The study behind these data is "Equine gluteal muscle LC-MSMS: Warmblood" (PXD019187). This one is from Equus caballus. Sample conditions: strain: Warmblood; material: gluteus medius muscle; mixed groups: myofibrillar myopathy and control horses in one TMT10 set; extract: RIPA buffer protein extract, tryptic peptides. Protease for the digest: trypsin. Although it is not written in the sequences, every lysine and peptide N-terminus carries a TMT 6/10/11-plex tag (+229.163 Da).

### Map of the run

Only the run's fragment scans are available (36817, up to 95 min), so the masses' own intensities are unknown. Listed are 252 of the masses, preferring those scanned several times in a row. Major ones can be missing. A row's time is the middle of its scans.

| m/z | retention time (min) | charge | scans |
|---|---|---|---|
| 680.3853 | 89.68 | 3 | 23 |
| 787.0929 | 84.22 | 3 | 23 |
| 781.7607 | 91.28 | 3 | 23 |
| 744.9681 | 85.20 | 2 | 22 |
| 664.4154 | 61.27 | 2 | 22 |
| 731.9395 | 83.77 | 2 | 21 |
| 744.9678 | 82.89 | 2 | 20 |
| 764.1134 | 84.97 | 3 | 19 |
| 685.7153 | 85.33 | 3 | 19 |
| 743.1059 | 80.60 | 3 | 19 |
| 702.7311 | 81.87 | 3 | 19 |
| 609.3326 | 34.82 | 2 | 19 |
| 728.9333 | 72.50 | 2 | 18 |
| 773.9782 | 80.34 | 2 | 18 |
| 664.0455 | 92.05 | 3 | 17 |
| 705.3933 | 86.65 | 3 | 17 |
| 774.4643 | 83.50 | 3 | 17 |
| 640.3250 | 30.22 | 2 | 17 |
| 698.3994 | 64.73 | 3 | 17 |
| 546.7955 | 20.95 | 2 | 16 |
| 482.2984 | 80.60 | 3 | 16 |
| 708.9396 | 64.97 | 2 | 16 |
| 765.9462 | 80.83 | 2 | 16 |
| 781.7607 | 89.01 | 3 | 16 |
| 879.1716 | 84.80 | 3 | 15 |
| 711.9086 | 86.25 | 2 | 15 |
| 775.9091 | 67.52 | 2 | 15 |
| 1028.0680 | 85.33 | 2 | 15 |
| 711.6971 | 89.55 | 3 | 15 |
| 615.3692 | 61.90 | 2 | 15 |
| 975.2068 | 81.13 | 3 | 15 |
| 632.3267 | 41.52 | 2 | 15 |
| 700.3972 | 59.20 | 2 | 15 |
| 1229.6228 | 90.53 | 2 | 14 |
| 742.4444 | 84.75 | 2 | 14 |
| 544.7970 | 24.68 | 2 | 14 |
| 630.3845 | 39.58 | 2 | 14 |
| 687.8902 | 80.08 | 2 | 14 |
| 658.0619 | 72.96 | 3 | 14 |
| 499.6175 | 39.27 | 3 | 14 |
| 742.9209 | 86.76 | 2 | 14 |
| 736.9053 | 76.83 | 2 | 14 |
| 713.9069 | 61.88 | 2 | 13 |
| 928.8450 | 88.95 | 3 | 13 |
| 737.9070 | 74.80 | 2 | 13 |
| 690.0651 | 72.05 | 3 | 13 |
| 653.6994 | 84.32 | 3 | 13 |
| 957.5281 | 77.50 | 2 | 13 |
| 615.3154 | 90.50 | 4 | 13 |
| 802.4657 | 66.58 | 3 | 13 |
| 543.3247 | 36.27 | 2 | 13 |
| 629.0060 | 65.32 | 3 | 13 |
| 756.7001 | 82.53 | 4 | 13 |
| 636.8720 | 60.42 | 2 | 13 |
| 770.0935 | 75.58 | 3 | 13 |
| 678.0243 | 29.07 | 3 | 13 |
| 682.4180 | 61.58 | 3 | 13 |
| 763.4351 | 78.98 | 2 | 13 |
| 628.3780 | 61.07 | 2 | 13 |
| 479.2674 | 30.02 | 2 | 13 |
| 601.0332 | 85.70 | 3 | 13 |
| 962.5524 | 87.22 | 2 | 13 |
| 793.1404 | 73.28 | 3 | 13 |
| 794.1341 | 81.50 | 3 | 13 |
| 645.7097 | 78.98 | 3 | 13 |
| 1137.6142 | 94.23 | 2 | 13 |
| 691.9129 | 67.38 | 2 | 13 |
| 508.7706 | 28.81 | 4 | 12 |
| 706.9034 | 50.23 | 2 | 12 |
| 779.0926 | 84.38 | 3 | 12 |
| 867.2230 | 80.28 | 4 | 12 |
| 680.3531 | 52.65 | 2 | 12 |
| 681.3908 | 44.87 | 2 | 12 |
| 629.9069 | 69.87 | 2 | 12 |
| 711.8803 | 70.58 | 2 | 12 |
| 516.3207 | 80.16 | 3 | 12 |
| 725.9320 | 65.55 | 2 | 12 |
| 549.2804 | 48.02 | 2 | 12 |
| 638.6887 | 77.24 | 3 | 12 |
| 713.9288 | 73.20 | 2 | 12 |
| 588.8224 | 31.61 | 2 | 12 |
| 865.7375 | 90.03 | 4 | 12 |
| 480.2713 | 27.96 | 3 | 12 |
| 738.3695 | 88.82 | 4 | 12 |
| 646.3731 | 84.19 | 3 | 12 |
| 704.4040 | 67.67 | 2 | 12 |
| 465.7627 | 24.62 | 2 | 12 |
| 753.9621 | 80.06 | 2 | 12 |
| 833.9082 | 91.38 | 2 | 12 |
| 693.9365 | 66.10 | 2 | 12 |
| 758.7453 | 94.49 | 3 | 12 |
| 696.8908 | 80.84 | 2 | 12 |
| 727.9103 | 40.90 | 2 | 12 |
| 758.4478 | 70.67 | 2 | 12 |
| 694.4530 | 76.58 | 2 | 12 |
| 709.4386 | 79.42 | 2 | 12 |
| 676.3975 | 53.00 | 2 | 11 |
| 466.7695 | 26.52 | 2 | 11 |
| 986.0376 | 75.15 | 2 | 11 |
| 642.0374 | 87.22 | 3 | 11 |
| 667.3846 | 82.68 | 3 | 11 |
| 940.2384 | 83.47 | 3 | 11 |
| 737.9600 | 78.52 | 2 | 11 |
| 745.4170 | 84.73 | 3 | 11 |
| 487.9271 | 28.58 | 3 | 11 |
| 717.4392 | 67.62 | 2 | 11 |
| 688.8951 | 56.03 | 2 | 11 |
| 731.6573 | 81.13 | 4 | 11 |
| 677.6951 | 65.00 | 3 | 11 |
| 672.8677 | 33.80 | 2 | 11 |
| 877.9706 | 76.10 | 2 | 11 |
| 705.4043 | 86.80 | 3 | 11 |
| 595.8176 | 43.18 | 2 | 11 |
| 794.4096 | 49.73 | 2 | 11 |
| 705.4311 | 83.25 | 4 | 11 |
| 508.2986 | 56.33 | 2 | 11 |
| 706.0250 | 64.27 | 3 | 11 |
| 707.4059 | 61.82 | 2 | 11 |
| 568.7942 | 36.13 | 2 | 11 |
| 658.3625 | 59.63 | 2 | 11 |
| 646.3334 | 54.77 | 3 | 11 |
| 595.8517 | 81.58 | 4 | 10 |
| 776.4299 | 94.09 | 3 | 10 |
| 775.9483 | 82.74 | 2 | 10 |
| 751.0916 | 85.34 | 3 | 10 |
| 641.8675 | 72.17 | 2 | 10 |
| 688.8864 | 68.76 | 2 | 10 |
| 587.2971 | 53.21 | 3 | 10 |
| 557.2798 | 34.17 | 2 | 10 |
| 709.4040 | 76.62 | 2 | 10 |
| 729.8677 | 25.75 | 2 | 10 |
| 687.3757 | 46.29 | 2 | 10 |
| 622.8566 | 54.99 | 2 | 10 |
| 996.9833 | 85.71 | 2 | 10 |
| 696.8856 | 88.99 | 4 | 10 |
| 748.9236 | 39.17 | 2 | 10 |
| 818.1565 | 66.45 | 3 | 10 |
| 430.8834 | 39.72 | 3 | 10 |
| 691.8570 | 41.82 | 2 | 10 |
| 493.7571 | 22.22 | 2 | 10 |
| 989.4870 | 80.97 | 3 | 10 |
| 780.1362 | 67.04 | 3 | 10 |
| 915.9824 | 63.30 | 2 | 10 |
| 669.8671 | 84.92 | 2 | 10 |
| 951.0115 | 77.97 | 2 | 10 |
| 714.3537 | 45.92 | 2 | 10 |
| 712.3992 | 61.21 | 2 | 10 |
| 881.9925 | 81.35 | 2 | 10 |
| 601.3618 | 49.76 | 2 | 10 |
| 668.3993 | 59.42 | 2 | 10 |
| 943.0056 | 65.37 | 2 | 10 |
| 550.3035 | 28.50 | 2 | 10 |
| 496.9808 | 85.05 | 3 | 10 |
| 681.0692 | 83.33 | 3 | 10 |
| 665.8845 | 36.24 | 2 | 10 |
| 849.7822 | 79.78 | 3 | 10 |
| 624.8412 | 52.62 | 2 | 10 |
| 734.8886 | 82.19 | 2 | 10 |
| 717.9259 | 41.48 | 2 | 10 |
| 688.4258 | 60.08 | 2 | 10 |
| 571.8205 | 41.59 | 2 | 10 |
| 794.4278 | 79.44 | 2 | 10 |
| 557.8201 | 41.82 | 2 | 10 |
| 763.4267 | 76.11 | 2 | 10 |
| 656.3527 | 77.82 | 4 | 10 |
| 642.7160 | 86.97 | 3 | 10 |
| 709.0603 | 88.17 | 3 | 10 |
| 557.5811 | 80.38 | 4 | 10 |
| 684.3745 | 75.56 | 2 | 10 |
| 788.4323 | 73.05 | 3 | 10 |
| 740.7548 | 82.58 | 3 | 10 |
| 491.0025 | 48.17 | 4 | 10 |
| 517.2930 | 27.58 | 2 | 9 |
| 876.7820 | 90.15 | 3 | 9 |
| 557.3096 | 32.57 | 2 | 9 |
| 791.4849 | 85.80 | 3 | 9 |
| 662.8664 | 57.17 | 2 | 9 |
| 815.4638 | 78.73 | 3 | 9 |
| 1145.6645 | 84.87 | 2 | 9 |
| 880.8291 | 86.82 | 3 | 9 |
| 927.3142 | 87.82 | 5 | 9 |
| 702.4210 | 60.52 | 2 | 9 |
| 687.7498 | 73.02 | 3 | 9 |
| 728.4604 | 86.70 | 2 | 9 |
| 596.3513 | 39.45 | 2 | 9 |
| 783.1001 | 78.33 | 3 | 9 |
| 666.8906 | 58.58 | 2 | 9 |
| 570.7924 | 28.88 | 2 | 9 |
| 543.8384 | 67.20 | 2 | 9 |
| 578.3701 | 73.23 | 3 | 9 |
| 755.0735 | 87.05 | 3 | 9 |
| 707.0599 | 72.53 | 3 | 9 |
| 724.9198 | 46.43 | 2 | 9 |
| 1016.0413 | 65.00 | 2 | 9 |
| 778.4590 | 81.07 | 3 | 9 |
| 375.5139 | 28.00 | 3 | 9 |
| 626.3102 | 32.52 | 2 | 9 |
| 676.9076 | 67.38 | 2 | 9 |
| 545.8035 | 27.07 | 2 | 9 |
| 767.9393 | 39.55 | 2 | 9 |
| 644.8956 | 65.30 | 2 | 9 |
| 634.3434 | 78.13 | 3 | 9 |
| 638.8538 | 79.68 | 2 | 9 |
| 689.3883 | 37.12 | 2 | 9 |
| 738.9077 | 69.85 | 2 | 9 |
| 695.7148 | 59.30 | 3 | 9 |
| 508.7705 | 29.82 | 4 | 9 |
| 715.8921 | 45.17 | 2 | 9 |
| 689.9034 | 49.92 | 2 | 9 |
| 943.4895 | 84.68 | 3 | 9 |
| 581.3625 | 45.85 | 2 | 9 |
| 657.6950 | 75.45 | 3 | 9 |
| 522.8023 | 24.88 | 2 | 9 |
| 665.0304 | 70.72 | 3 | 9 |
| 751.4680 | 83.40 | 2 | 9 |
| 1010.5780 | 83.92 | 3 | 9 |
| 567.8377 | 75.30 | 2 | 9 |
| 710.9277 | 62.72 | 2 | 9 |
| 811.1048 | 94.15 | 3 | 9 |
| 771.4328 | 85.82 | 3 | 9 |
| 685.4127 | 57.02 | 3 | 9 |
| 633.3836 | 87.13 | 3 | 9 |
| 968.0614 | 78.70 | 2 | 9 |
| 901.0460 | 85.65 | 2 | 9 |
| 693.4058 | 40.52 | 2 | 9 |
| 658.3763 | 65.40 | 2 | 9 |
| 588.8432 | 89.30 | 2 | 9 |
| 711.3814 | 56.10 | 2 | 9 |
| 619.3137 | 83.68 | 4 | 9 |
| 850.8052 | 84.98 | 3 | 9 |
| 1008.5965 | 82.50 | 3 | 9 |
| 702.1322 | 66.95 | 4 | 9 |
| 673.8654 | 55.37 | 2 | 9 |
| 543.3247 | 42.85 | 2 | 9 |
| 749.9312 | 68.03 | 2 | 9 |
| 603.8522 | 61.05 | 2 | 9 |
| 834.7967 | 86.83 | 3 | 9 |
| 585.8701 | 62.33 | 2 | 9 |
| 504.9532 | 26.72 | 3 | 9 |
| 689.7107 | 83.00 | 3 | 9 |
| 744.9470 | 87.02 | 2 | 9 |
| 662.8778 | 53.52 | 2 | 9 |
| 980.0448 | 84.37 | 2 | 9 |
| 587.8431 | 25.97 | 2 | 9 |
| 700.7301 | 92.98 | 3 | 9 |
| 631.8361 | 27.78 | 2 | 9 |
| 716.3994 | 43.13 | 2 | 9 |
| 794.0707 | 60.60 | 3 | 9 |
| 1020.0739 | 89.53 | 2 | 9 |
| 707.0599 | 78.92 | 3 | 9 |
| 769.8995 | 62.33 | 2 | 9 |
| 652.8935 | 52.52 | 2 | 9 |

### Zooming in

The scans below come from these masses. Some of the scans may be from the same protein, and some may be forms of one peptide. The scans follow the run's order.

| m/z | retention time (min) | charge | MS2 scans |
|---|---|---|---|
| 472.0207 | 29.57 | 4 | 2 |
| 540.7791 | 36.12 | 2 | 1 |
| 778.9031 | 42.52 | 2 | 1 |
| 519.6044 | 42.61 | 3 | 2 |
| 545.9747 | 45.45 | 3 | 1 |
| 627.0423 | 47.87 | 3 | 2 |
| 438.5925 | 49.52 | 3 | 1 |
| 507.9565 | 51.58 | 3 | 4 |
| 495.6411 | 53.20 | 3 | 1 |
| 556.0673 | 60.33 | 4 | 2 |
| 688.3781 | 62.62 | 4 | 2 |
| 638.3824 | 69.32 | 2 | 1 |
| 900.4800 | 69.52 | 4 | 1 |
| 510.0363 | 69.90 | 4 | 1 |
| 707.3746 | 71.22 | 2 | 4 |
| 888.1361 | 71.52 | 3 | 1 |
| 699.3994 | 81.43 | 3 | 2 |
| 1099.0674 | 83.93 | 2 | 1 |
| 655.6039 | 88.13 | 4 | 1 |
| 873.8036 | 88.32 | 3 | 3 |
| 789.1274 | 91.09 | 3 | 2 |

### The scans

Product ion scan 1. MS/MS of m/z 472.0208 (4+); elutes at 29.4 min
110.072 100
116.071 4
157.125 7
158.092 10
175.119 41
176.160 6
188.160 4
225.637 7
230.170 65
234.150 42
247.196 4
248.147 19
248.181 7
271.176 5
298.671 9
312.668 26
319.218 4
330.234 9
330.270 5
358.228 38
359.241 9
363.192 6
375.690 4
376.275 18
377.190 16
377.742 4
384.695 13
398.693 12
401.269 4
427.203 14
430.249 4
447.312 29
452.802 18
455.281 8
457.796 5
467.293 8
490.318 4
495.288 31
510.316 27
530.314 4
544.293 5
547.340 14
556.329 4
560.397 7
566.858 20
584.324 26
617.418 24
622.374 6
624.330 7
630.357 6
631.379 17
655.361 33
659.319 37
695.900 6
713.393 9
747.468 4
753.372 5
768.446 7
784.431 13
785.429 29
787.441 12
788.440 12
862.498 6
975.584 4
Fragment annotation:
376.275	y(1)
490.318	y(2)
547.340	y(3)
452.802	y(4)^2
510.316	y(5)^2
566.858	y(6)^2
631.379	y(7)^2
695.900	y(8)^2
358.228	b(1)
495.288	b(2)
248.147	b(2)^2
624.330	b(3)
312.668	b(3)^2
753.372	b(4)
377.190	b(4)^2
530.314	y(3)-NH3
622.374	y(7)-H2O^2
330.234	a(1)
467.293	a(2)
110.072	H immonium
230.170	intact tag
Rank 1: QHEEIDKGNK, high
Source protein: Leiomodin-3 (LMOD3, A0A3Q2I5W3)
Likely co-fragmented peptide: AENDHGIAK/3 at m/z 471.60, with b(2) 430.249, y(2) 447.312, b(3) 544.293, y(3) 560.397, y(4) 617.418, b(4) 659.319

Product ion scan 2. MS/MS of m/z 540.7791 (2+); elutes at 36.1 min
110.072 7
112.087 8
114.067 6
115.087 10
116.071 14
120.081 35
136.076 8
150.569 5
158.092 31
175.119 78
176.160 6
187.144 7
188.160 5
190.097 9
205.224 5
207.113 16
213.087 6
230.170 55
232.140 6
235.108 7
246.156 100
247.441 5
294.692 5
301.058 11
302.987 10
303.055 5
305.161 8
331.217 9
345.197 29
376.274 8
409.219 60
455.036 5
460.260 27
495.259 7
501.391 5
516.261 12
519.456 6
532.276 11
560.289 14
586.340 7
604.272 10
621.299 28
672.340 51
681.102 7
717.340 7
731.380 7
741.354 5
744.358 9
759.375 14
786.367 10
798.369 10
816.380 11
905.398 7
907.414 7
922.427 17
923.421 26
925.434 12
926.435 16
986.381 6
Fragment annotation:
175.119	y(1)
409.219	y(3)
621.299	y(5)
331.217	b(1)
460.260	b(2)
672.340	b(4)
759.375	b(5)
158.092	y(1)-NH3
305.161	y(2)-NH3
604.272	y(5)-NH3
741.354	b(5)-H2O
731.380	a(5)
112.087	R-NH3 immonium
120.081	F immonium
230.170	intact tag
Rank 1: TEPDSFR, high
Source protein: Leiomodin-3 (LMOD3, A0A3Q2I5W3)

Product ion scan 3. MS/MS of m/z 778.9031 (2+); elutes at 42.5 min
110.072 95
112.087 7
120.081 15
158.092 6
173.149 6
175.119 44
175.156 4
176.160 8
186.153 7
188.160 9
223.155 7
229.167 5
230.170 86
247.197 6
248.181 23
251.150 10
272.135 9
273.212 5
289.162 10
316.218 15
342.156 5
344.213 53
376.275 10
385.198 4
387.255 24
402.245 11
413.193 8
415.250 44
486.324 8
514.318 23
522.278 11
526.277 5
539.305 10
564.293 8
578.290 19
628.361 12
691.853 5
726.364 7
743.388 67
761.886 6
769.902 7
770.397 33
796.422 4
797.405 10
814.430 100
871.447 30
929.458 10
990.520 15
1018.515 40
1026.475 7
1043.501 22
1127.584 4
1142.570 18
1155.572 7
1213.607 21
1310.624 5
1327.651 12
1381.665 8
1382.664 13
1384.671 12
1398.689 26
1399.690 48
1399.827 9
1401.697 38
Fragment annotation:
175.119	y(1)
289.162	y(2)
402.245	y(3)
539.305	y(4)
929.458	y(8)
1043.501	y(9)
1142.570	y(10)
1213.607	y(11)
344.213	b(1)
415.250	b(2)
514.318	b(3)
628.361	b(4)
743.388	b(5)
814.430	b(6)
871.447	b(7)
1018.515	b(8)
1155.572	b(9)
578.290	b(9)^2
691.853	b(11)^2
158.092	y(1)-NH3
272.135	y(2)-NH3
522.278	y(4)-NH3
1026.475	y(9)-NH3
726.364	b(5)-NH3
796.422	b(6)-H2O
797.405	b(6)-NH3
316.218	a(1)
387.255	a(2)
486.324	a(3)
990.520	a(8)
1127.584	a(9)
769.902	precursor-H2O^2
770.397	precursor-NH3^2
223.155	HL-CO internal
251.150	HL internal
342.156	GFH internal
413.193	AGFH internal
110.072	H immonium
112.087	R-NH3 immonium
120.081	F immonium
230.170	intact tag
Rank 1: NAVNDAGFHLNR, high
Source protein: Calpain-3 (CAPN3, A0A5F5Q268)

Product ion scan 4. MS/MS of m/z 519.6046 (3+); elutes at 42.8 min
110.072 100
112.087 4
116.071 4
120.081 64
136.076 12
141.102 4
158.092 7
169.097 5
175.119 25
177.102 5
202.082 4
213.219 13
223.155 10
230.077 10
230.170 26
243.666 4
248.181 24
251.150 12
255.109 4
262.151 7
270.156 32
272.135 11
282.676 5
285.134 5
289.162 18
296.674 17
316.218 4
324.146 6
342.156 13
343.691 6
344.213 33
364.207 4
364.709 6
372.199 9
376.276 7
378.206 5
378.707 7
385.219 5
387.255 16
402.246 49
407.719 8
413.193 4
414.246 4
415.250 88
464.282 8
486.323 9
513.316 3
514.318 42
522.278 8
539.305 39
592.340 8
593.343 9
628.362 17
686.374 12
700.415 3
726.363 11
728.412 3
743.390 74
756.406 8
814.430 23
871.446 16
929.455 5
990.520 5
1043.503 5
Same neutral mass as scan 3, in a different charge state and at about the same time. Shared peaks include scan 3's b(6), b(7), y(1), y(2), y(3), y(4), y(8) and y(9).
Fragment annotation:
175.119	y(1)
289.162	y(2)
402.246	y(3)
539.305	y(4)
270.156	y(4)^2
686.374	y(5)
343.691	y(5)^2
372.199	y(6)^2
407.719	y(7)^2
929.455	y(8)
1043.503	y(9)
344.213	b(1)
415.250	b(2)
514.318	b(3)
628.362	b(4)
743.390	b(5)
814.430	b(6)
871.446	b(7)
158.092	y(1)-NH3
272.135	y(2)-NH3
385.219	y(3)-NH3
522.278	y(4)-NH3
726.363	b(5)-NH3
316.218	a(1)
387.255	a(2)
486.323	a(3)
202.082	ND-CO internal
223.155	HL-CO internal
230.077	ND internal
251.150	HL internal
285.134	FH internal
342.156	GFH internal
413.193	AGFH internal
110.072	H immonium
112.087	R-NH3 immonium
120.081	F immonium
230.170	intact tag
Rank 1: NAVNDAGFHLNR, high
Source protein: Calpain-3 (CAPN3, A0A5F5Q268)

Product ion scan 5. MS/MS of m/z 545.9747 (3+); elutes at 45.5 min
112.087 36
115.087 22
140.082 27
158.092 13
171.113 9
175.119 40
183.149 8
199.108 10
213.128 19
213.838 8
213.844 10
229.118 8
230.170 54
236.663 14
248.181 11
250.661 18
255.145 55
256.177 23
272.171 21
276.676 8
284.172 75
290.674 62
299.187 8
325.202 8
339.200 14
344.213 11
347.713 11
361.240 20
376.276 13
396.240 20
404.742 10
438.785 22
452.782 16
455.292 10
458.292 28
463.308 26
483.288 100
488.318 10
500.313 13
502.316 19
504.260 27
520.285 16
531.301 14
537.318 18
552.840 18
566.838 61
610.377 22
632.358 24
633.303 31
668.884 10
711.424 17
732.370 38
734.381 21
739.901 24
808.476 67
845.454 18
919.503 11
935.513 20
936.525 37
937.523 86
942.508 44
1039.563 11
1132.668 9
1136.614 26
Fragment annotation:
175.119	y(1)
272.171	y(2)
504.260	y(4)
633.303	y(5)
732.370	y(6)
845.454	y(7)
942.508	y(8)
1039.563	y(9)
520.285	y(9)^2
1136.614	y(10)
344.213	b(1)
500.313	b(2)
250.661	b(2)^2
299.187	b(3)^2
347.713	b(4)^2
396.240	b(5)^2
452.782	b(6)^2
502.316	b(7)^2
1132.668	b(8)
566.838	b(8)^2
632.358	b(9)^2
158.092	y(1)-NH3
255.145	y(2)-NH3
483.288	b(2)-NH3
290.674	b(3)-NH3^2
339.200	b(4)-NH3^2
171.113	TP-CO internal
199.108	TP internal
229.118	VE internal
112.087	R-NH3 immonium
230.170	intact tag
Rank 1: NRPPPLVEMTPR, high
Source protein: Leiomodin-3 (LMOD3, A0A3Q2I5W3)

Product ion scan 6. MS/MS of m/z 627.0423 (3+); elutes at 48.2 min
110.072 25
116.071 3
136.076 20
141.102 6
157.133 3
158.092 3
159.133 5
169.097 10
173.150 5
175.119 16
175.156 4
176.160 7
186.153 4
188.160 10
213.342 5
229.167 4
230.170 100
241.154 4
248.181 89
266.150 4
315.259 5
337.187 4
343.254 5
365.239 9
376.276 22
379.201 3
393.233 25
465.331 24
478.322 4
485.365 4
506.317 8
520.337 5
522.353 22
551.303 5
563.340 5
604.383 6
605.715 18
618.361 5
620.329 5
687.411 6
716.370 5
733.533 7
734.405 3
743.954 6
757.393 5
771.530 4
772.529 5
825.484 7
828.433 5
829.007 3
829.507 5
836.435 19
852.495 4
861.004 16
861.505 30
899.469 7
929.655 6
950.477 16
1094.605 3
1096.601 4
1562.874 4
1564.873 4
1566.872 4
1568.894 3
Fragment annotation:
376.276	y(1)
733.533	y(2)
929.655	y(4)
465.331	y(4)^2
522.353	y(5)^2
687.411	y(9)^2
743.954	y(10)^2
393.233	b(1)
506.317	b(2)
563.340	b(3)
836.435	b(6)
950.477	b(7)
365.239	a(1)
478.322	a(2)
136.076	Y immonium
230.170	intact tag
Rank 1: YLGGTDNPVKK, high
Source protein: Carboxylic ester hydrolase (LOC100050685, A0A9L0SFT5)

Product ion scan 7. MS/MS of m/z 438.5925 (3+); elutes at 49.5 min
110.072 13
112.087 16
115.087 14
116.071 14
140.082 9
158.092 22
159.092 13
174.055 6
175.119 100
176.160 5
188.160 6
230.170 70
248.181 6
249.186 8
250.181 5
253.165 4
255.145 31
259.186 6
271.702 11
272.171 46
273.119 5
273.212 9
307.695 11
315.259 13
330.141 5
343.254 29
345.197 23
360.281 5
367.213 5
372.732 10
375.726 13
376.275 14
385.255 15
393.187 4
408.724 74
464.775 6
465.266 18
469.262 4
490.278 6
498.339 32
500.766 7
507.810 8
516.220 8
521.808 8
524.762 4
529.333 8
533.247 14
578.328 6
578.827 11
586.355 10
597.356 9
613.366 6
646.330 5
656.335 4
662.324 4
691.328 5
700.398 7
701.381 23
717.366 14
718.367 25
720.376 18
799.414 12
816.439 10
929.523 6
Fragment annotation:
175.119	y(1)
272.171	y(2)
385.255	y(3)
498.339	y(4)
613.366	y(5)
700.398	y(6)
343.254	b(1)
250.181	b(2)^2
307.695	b(3)^2
816.439	b(5)
408.724	b(5)^2
929.523	b(6)
465.266	b(6)^2
521.808	b(7)^2
158.092	y(1)-NH3
255.145	y(2)-NH3
597.356	b(3)-NH3
799.414	b(5)-NH3
315.259	a(1)
112.087	R-NH3 immonium
230.170	intact tag
Rank 1: LRDSDLIPR, high
Source protein: Calpain-3 (CAPN3, A0A5F5Q268)

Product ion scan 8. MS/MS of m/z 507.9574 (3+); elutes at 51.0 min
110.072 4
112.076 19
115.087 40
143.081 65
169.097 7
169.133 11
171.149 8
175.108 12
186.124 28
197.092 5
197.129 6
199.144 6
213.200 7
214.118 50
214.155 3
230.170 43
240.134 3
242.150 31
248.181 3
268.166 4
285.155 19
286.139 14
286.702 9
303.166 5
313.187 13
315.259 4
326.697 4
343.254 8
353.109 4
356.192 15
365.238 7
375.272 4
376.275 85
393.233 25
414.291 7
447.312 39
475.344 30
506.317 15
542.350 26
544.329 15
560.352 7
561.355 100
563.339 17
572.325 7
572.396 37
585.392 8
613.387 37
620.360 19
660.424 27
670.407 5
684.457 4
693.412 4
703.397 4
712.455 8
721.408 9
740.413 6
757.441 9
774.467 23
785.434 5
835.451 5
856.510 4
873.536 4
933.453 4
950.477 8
Fragment annotation:
376.275	y(1)
475.344	y(2)
572.396	y(3)
286.702	y(3)^2
393.233	b(1)
506.317	b(2)
563.339	b(3)
620.360	b(4)
721.408	b(5)
835.451	b(6)
950.477	b(7)
703.397	b(5)-H2O
933.453	b(7)-NH3
365.238	a(1)
693.412	a(5)
230.170	intact tag
Rank 1: YLGGTNDPVK, medium; else YLGGTDNPVK, very low
Source protein: Carboxylic ester hydrolase (LOC100051065, A0A3Q2LAR7), if the peptide is right

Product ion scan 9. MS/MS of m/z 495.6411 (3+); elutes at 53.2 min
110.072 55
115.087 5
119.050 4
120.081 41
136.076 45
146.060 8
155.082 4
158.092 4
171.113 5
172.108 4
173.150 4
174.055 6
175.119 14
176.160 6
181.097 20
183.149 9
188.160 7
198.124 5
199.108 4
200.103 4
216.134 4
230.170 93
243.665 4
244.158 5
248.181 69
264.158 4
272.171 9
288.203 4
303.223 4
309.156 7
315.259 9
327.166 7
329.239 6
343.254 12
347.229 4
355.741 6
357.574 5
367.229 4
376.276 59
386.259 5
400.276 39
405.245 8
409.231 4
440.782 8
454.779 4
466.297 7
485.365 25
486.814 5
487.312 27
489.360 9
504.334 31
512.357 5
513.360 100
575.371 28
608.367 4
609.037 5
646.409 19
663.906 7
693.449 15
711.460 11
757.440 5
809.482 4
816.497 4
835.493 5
Fragment annotation:
376.276	y(1)
504.334	y(2)
575.371	y(3)
646.409	y(4)
343.254	b(1)
400.276	b(2)
513.360	b(3)
711.460	b(5)
487.312	y(2)-NH3
244.158	y(2)-NH3^2
757.440	y(5)-NH3
693.449	b(5)-H2O
315.259	a(1)
485.365	a(3)
171.113	GI internal
172.108	QA-CO internal
181.097	PT-H2O internal
199.108	PT internal
200.103	QA internal
309.156	PTQ-H2O internal
327.166	PTQ internal
230.170	intact tag
Rank 1: IGIPTQAAQK, high
Source protein: Carboxylic ester hydrolase (LOC100050685, A0A9L0SFT5)

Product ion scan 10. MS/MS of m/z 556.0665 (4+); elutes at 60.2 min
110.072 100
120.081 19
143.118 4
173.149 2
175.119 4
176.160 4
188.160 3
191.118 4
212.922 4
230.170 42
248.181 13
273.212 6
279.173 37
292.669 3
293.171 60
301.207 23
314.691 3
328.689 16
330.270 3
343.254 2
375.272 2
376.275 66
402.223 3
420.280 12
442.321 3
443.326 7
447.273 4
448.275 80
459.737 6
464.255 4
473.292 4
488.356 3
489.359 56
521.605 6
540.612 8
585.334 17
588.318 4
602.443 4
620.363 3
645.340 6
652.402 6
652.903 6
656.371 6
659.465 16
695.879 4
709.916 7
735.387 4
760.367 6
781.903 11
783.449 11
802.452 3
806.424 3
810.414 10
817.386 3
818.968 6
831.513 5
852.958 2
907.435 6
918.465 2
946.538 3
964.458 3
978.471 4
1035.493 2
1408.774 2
Fragment annotation:
376.275	y(1)
489.359	y(2)
602.443	y(3)
659.465	y(4)
831.513	y(6)
946.538	y(7)
652.402	y(8)^2
709.916	y(9)^2
783.449	y(10)^2
818.968	y(11)^2
301.207	b(1)
448.275	b(2)
585.334	b(3)
293.171	b(3)^2
656.371	b(4)
328.689	b(4)^2
402.223	b(5)^2
918.465	b(6)
459.737	b(6)^2
695.879	b(8)^2
464.255	b(8)^3
781.903	b(10)^2
521.605	b(10)^3
810.414	b(11)^2
540.612	b(11)^3
273.212	a(1)
420.280	a(2)
473.292	DK internal
588.318	DKD internal
620.363	FDK internal
645.340	DKDG internal
735.387	FDKD internal
110.072	H immonium
120.081	F immonium
230.170	intact tag
652.903	y(8)^2 isotope
Rank 1: AFHAFDKDGDGIIK, high
Source protein: Calpain-3 (CAPN3, A0A5F5Q268)

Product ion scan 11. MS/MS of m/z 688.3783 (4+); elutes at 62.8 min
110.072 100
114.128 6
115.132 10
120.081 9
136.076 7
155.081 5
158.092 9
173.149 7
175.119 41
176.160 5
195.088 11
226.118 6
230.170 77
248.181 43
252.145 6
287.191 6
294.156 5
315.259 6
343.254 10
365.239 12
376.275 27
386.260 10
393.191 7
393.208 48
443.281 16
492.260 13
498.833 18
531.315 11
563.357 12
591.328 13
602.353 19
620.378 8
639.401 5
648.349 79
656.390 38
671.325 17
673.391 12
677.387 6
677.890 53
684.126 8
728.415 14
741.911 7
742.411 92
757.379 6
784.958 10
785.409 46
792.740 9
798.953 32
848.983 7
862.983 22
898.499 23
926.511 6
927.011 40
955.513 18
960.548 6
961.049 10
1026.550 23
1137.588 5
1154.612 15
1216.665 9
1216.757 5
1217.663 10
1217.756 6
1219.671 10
Fragment annotation:
175.119	y(1)
393.191	y(3)
492.260	y(4)
591.328	y(5)
648.349	y(6)
785.409	y(7)
393.208	y(7)^2
898.499	y(8)
955.513	y(9)
1026.550	y(10)
1154.612	y(11)
287.191	b(1)
386.260	b(2)
443.281	b(3)
639.401	b(5)
498.833	b(6)^2
563.357	b(7)^2
620.378	b(8)^2
677.890	b(9)^2
742.411	b(10)^2
798.953	b(11)^2
862.983	b(12)^2
927.011	b(14)^2
158.092	y(1)-NH3
1137.588	y(11)-NH3
684.126	precursor-NH3^4
155.081	GP internal
195.088	HG internal
294.156	HGV internal
110.072	H immonium
230.170	intact tag
Rank 1: GVGPVKENDEIQAGIHGVVSMR, high
Source protein: Oxaloacetate tautomerase FAHD1, mitochondrial (FAHD1, F7A6M5)

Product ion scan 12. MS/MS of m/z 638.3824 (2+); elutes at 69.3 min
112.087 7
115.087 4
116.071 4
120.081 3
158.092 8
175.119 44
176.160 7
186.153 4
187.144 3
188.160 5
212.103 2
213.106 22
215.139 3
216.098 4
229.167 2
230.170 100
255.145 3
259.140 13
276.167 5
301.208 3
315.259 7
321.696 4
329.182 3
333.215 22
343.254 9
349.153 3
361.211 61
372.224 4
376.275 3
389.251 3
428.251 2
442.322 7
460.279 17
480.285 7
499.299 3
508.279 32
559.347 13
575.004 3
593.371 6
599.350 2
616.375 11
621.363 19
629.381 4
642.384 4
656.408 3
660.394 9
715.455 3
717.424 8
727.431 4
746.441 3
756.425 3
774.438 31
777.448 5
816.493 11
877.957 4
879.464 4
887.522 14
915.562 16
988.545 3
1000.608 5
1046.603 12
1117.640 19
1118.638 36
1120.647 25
Fragment annotation:
175.119	y(1)
276.167	y(2)
389.251	y(3)
616.375	y(5)
717.424	y(6)
816.493	y(7)
915.562	y(8)
361.211	b(1)
460.279	b(2)
559.347	b(3)
660.394	b(4)
774.438	b(5)
887.522	b(6)
1000.608	b(7)
158.092	y(1)-NH3
259.140	y(2)-NH3
372.224	y(3)-NH3
599.350	y(5)-NH3
642.384	b(4)-H2O
756.425	b(5)-H2O
333.215	a(1)
746.441	a(5)
629.381	precursor-H2O^2
187.144	LT-CO internal
215.139	LT internal
216.098	TN internal
329.182	TNL internal
428.251	VTNL internal
112.087	R-NH3 immonium
230.170	intact tag
Rank 1: MVVTNLLTR, high
Source protein: Leiomodin-3 (LMOD3, A0A3Q2I5W3)

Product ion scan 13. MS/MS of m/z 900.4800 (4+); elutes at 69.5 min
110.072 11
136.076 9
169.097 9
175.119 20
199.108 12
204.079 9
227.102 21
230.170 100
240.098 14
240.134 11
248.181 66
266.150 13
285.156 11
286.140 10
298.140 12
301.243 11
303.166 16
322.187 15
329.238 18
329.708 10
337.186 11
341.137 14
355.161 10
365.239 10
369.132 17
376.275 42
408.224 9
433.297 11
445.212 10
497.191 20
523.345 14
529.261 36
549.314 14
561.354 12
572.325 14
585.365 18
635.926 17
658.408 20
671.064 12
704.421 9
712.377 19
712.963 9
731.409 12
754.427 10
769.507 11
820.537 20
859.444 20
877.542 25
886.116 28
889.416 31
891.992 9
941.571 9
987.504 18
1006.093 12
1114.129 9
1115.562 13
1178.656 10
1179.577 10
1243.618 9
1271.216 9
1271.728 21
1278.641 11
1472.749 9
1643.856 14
Fragment annotation:
175.119	y(1)
322.187	y(2)
549.314	y(4)
712.377	y(5)
859.444	y(6)
987.504	y(7)
1115.562	y(8)
1243.618	y(9)
635.926	b(5)^2
712.963	b(7)^2
769.507	b(8)^2
877.542	b(10)^2
585.365	b(10)^3
941.571	b(11)^2
1006.093	b(12)^2
671.064	b(12)^3
1114.129	b(14)^2
1178.656	b(15)^2
136.076	Y immonium
230.170	intact tag
Rank 1: KTKPQPGITDQESEEQQQFYNIFR, high
Source protein: a variant or close relative of Calpain-3 (CAPN3, A0A5F5Q268)

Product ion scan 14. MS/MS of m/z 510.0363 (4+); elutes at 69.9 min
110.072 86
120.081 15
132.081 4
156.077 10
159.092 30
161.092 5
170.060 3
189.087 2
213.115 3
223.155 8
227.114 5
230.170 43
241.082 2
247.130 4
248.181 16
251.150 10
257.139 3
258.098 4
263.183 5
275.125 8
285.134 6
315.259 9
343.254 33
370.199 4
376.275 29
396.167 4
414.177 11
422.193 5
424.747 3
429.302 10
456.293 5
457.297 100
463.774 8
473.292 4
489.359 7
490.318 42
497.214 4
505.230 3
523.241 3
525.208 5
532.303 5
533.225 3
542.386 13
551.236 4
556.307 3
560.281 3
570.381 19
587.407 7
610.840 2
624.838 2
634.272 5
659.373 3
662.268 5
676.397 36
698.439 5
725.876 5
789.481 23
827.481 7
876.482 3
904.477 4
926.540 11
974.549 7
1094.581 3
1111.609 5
Fragment annotation:
376.275	y(1)
490.318	y(2)
676.397	y(3)
789.481	y(4)
926.540	y(5)
463.774	y(5)^2
532.303	y(6)^2
343.254	b(1)
457.297	b(2)
570.381	b(3)
698.439	b(4)
827.481	b(5)
974.549	b(6)
1111.609	b(7)
556.307	b(7)^2
624.838	b(8)^2
473.292	y(2)-NH3
659.373	y(3)-NH3
725.876	y(9)-NH3^2
1094.581	b(7)-NH3
315.259	a(1)
429.302	a(2)
542.386	a(3)
223.155	HL-CO internal
247.130	HH-CO internal
251.150	HL internal
257.139	FH-CO internal
275.125	HH internal
285.134	FH internal
396.167	EFH-H2O internal
414.177	EFH internal
422.193	FHH internal
551.236	EFHH internal
110.072	H immonium
120.081	F immonium
159.092	W immonium
230.170	intact tag
Rank 1: LNLQEFHHLWNK, high
Source protein: Calpain-3 (CAPN3, A0A5F5Q268)

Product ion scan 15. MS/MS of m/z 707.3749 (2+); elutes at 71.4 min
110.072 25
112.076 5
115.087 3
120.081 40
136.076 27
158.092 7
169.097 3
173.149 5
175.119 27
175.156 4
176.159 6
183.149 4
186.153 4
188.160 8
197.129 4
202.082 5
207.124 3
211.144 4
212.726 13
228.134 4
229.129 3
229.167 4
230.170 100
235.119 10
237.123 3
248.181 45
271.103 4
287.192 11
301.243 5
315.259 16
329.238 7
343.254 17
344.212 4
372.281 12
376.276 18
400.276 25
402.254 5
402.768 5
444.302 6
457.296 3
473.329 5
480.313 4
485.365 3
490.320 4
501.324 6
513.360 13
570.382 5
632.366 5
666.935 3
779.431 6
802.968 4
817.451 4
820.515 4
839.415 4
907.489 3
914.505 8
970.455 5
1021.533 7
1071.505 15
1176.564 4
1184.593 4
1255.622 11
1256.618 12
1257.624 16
Fragment annotation:
175.119	y(1)
839.415	y(8)
970.455	y(9)
1071.505	y(10)
343.254	b(1)
444.302	b(2)
632.366	b(4)
779.431	b(5)
907.489	b(7)
1021.533	b(8)
158.092	y(1)-NH3
229.129	y(2)-NH3
315.259	a(1)
120.081	F immonium
230.170	intact tag
Rank 1: ITMGFAGNFAR, high
Source protein: Carboxylic ester hydrolase (LOC100050685, A0A9L0SFT5)

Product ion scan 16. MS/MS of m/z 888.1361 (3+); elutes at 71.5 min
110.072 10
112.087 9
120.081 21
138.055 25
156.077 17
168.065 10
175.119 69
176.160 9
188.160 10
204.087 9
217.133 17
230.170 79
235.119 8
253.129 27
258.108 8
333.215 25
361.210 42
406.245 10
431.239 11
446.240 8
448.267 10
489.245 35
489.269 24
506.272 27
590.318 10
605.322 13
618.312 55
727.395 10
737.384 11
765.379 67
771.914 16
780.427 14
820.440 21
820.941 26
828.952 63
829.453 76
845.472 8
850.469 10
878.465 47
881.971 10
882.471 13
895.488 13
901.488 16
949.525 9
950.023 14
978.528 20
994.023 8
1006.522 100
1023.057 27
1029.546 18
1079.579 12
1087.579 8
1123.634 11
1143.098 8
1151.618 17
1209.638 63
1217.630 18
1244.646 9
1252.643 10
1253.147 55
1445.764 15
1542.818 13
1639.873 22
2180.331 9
Fragment annotation:
175.119	y(1)
506.272	y(4)
901.488	y(8)
1209.638	y(11)
780.427	y(14)^2
828.952	y(15)^2
949.525	y(17)^2
1023.057	y(18)^2
1087.579	y(19)^2
1151.618	y(20)^2
361.210	b(1)
489.269	b(2)
618.312	b(3)
765.379	b(4)
878.465	b(5)
1006.522	b(6)
727.395	b(10)^2
994.023	b(15)^2
1029.546	b(16)^2
1244.646	b(20)^2
489.245	y(4)-NH3
1445.764	y(13)-NH3
1542.818	y(14)-NH3
771.914	y(14)-NH3^2
1639.873	y(15)-NH3
820.440	y(15)-NH3^2
1143.098	y(20)-NH3^2
333.215	a(1)
590.318	a(3)
737.384	a(4)
850.469	a(5)
978.528	a(6)
882.471	precursor-NH3^3
258.108	QE internal
448.267	PPPR internal
112.087	R-NH3 immonium
120.081	F immonium
230.170	intact tag
820.941	y(15)-NH3^2 isotope
829.453	y(15)^2 isotope
950.023	y(17)^2 isotope
Rank 1: MQEFLQPPPRPPNPQAVPFSR, high
Source protein: Leiomodin-3 (LMOD3, A0A3Q2I5W3)

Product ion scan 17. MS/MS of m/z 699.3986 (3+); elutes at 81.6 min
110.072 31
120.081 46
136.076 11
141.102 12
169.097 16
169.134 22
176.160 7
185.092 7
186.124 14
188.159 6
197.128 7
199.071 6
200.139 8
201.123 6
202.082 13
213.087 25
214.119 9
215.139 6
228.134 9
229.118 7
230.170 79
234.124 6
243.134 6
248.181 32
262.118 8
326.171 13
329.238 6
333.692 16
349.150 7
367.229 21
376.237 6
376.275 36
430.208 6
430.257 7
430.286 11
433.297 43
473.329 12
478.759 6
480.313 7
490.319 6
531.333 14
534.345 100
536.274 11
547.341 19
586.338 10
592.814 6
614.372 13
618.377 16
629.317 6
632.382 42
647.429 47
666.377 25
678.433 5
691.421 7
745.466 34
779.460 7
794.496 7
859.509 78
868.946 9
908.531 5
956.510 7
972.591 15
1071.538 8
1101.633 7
Fragment annotation:
376.275	y(1)
433.297	y(2)
534.345	y(3)
647.429	y(4)
794.496	y(5)
908.531	y(6)
430.286	b(2)
531.333	b(3)
632.382	b(4)
745.466	b(5)
859.509	b(6)
972.591	b(7)
1101.633	b(8)
614.372	b(4)-H2O
197.128	IT-H2O internal
200.139	LN-CO internal
202.082	SN internal
215.139	IT internal
228.134	LN internal
234.124	NF-CO internal
243.134	IE internal
262.118	NF internal
349.150	SNF internal
120.081	F immonium
230.170	intact tag
Rank 1: SITTLNIESNFITGK, high
Source protein: Leiomodin-3 (LMOD3, A0A3Q2I5W3)

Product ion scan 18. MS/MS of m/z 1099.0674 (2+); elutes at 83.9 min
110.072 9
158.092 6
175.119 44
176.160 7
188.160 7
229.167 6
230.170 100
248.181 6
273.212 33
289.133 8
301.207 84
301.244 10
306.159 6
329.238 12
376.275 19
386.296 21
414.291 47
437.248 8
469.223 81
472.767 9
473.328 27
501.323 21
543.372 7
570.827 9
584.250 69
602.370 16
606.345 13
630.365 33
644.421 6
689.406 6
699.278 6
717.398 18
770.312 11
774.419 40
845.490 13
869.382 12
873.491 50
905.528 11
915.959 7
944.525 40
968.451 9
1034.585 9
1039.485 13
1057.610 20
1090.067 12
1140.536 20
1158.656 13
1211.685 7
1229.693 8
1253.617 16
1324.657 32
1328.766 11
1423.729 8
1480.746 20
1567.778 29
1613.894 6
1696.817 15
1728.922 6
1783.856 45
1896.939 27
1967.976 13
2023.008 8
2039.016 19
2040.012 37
Fragment annotation:
175.119	y(1)
306.159	y(2)
469.223	y(3)
584.250	y(4)
699.278	y(5)
770.312	y(6)
869.382	y(7)
968.451	y(8)
1039.485	y(9)
1140.536	y(10)
1253.617	y(11)
1324.657	y(12)
1423.729	y(13)
1480.746	y(14)
1567.778	y(15)
1696.817	y(16)
1783.856	y(17)
1896.939	y(18)
301.207	b(1)
414.291	b(2)
501.323	b(3)
630.365	b(4)
717.398	b(5)
774.419	b(6)
873.491	b(7)
944.525	b(8)
1057.610	b(9)
1158.656	b(10)
1229.693	b(11)
1328.766	b(12)
1613.894	b(15)
1728.922	b(16)
2023.008	b(18)
158.092	y(1)-NH3
289.133	y(2)-NH3
1211.685	b(11)-H2O
273.212	a(1)
386.296	a(2)
473.328	a(3)
602.370	a(4)
689.406	a(5)
845.490	a(7)
1090.067	precursor-H2O^2
230.170	intact tag
Rank 1: AISESGVALTAVVADDYMR, high
Source protein: Carboxylic ester hydrolase (LOC100050685, A0A9L0SFT5)

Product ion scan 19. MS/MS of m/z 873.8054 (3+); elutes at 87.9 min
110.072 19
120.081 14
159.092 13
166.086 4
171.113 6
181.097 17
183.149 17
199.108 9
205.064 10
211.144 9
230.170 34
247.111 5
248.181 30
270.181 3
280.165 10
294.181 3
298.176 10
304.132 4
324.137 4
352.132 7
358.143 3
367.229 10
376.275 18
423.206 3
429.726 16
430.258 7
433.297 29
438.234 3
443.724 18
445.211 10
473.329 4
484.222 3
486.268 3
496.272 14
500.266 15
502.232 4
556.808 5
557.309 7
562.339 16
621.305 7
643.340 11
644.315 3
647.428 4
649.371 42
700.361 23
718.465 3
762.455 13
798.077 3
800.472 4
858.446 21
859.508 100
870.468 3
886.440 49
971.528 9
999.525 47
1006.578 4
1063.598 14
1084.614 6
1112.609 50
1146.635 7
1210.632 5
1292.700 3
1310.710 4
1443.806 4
Fragment annotation:
376.275	y(1)
433.297	y(2)
562.339	y(3)
649.371	y(4)
762.455	y(5)
859.508	y(6)
430.258	y(6)^2
1006.578	y(7)
1063.598	y(8)
1210.632	y(9)
367.229	b(1)
496.272	b(2)
643.340	b(3)
700.361	b(4)
886.440	b(5)
443.724	b(5)^2
999.525	b(6)
500.266	b(6)^2
1112.609	b(7)
556.808	b(7)^2
1310.710	b(9)
1146.635	y(9)-CH4SO
1443.806	y(12)-CH4SO
1292.700	b(9)-H2O
858.446	a(5)
971.528	a(6)
1084.614	a(7)
171.113	PT-CO internal
181.097	PT-H2O internal
183.149	LP-CO internal
199.108	PT internal
205.064	M(+15.99)G internal
211.144	LP internal
247.111	VM(+15.99) internal
280.165	PTV-H2O internal
298.176	PTV internal
304.132	VM(+15.99)G internal
352.132	M(+15.99)GF internal
445.211	PTVM(+15.99) internal
502.232	PTVM(+15.99)G internal
110.072	H immonium
120.081	F immonium
159.092	W immonium
230.170	intact tag
Rank 1: HEFGWILPTVM(+15.99)GFPLSEGK, high
Source protein: Carboxylic ester hydrolase (LOC100050685, A0A9L0SFT5)

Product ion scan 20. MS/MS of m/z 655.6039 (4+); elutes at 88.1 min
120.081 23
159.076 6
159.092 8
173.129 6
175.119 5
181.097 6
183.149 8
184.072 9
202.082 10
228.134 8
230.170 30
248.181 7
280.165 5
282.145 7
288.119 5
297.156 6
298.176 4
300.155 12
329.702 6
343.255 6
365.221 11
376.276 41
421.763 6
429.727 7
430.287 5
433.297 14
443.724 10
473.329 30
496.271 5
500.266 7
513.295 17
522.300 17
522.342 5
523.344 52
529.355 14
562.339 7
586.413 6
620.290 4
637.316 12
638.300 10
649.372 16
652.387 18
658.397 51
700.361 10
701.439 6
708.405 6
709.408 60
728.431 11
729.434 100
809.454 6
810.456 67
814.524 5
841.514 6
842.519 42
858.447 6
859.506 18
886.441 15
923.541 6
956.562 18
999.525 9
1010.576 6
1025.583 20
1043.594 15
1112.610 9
Same neutral mass as scan 19, at another charge and at about the same time. Recurring here: scan 19's b(6), b(6)^2, b(7), y(1), y(2), y(3), y(4) and y(6).
Fragment annotation:
376.276	y(1)
433.297	y(2)
562.339	y(3)
649.372	y(4)
859.506	y(6)
496.271	b(2)
700.361	b(4)
886.441	b(5)
443.724	b(5)^2
999.525	b(6)
500.266	b(6)^2
1112.610	b(7)
858.447	a(5)
280.165	PTV-H2O internal
298.176	PTV internal
120.081	F immonium
159.092	W immonium
230.170	intact tag
Rank 1: HEFGWILPTVM(+15.99)GFPLSEGK, high
Source protein: Carboxylic ester hydrolase (LOC100050685, A0A9L0SFT5)
Likely co-fragmented peptide: LSVEALNSLTGEFK/3 at m/z 656.04, with b(2) 430.287, y(2) 523.344, b(3) 529.355, y(3) 652.387, b(4) 658.397, y(4) 709.408, b(5) 729.434, y(5) 810.456, b(6) 842.519, y(6) 923.541, b(7) 956.562, y(7) 1010.576, b(8) 1043.594

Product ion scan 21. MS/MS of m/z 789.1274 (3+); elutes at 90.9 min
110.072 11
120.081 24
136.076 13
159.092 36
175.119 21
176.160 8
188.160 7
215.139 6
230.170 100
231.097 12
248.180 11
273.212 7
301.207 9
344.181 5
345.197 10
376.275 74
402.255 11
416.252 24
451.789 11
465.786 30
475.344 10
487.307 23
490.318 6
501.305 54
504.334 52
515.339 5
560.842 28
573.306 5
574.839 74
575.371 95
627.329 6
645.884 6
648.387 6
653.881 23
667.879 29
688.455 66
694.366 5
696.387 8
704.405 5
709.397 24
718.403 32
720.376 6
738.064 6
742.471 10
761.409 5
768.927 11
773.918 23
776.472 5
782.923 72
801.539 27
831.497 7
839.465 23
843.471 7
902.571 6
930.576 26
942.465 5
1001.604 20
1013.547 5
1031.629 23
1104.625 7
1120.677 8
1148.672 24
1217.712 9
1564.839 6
Fragment annotation:
376.275	y(1)
504.334	y(2)
575.371	y(3)
688.455	y(4)
801.539	y(5)
1031.629	y(7)
1217.712	y(8)
345.197	b(1)
831.497	b(3)
416.252	b(3)^2
465.786	b(4)^2
1001.604	b(5)
501.305	b(5)^2
1148.672	b(6)
574.839	b(6)^2
667.879	b(7)^2
718.403	b(8)^2
1564.839	b(9)
782.923	b(9)^2
839.465	b(10)^2
487.307	y(2)-NH3
709.397	b(8)-H2O^2
773.918	b(9)-H2O^2
1120.677	a(6)
231.097	TE internal
344.181	TEL internal
120.081	F immonium
159.092	W immonium
230.170	intact tag
Rank 1: DKEVAFWTELLAQK, high
Source protein: Carboxylic ester hydrolase (LOC100050685, A0A9L0SFT5)

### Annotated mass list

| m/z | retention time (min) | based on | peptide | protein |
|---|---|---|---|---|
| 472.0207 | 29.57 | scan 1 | QHEEIDKGNK | LMOD3 |
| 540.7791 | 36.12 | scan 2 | TEPDSFR | LMOD3 |
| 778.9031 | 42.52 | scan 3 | NAVNDAGFHLNR | CAPN3 |
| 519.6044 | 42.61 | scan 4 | NAVNDAGFHLNR | CAPN3 |
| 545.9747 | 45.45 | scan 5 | NRPPPLVEMTPR | LMOD3 |
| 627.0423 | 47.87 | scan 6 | YLGGTDNPVKK | Carboxylic ester hydrolase (A0A9L0SFT5) |
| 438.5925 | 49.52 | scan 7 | LRDSDLIPR | CAPN3 |
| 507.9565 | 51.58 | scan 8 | YLGGTNDPVK (uncertain) | Carboxylic ester hydrolase (A0A3Q2LAR7), if the peptide is right |
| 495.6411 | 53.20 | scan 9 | IGIPTQAAQK | Carboxylic ester hydrolase (A0A9L0SFT5) |
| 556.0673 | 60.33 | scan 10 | AFHAFDKDGDGIIK | CAPN3 |
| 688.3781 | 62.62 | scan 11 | GVGPVKENDEIQAGIHGVVSMR | FAHD1 |
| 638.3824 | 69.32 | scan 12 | MVVTNLLTR | LMOD3 |
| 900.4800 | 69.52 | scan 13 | KTKPQPGITDQESEEQQQFYNIFR | a variant or close relative of CAPN3 |
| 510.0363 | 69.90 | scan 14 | LNLQEFHHLWNK | CAPN3 |
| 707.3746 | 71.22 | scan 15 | ITMGFAGNFAR | Carboxylic ester hydrolase (A0A9L0SFT5) |
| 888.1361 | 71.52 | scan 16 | MQEFLQPPPRPPNPQAVPFSR | LMOD3 |
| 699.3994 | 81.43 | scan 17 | SITTLNIESNFITGK | LMOD3 |
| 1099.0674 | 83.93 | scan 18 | AISESGVALTAVVADDYMR | Carboxylic ester hydrolase (A0A9L0SFT5) |
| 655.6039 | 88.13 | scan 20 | HEFGWILPTVM(+15.99)GFPLSEGK | Carboxylic ester hydrolase (A0A9L0SFT5) |
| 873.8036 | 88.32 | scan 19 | HEFGWILPTVM(+15.99)GFPLSEGK | Carboxylic ester hydrolase (A0A9L0SFT5) |
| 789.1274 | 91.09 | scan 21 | DKEVAFWTELLAQK | Carboxylic ester hydrolase (A0A9L0SFT5) |

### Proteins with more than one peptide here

- Scans 1, 2, 5, 12, 16 and 17: 6 peptides of Leiomodin-3 (LMOD3, A0A3Q2I5W3). These scans cover residues 104-113, 319-333, 392-400, 451-471, 487-493 and 531-542 of its 567 residues.
- Scans 3, 4, 7, 10, 13 and 14: 5 peptides of Calpain-3 (CAPN3, A0A5F5Q268) or of its close relatives.
- Scans 6, 9, 15, 18, 19, 20 and 21: 6 peptides of Carboxylic ester hydrolase (LOC100050685, A0A9L0SFT5). These scans cover residues 244-262, 340-358, 389-399, 481-491, 515-524 and 527-540 of its 550 residues.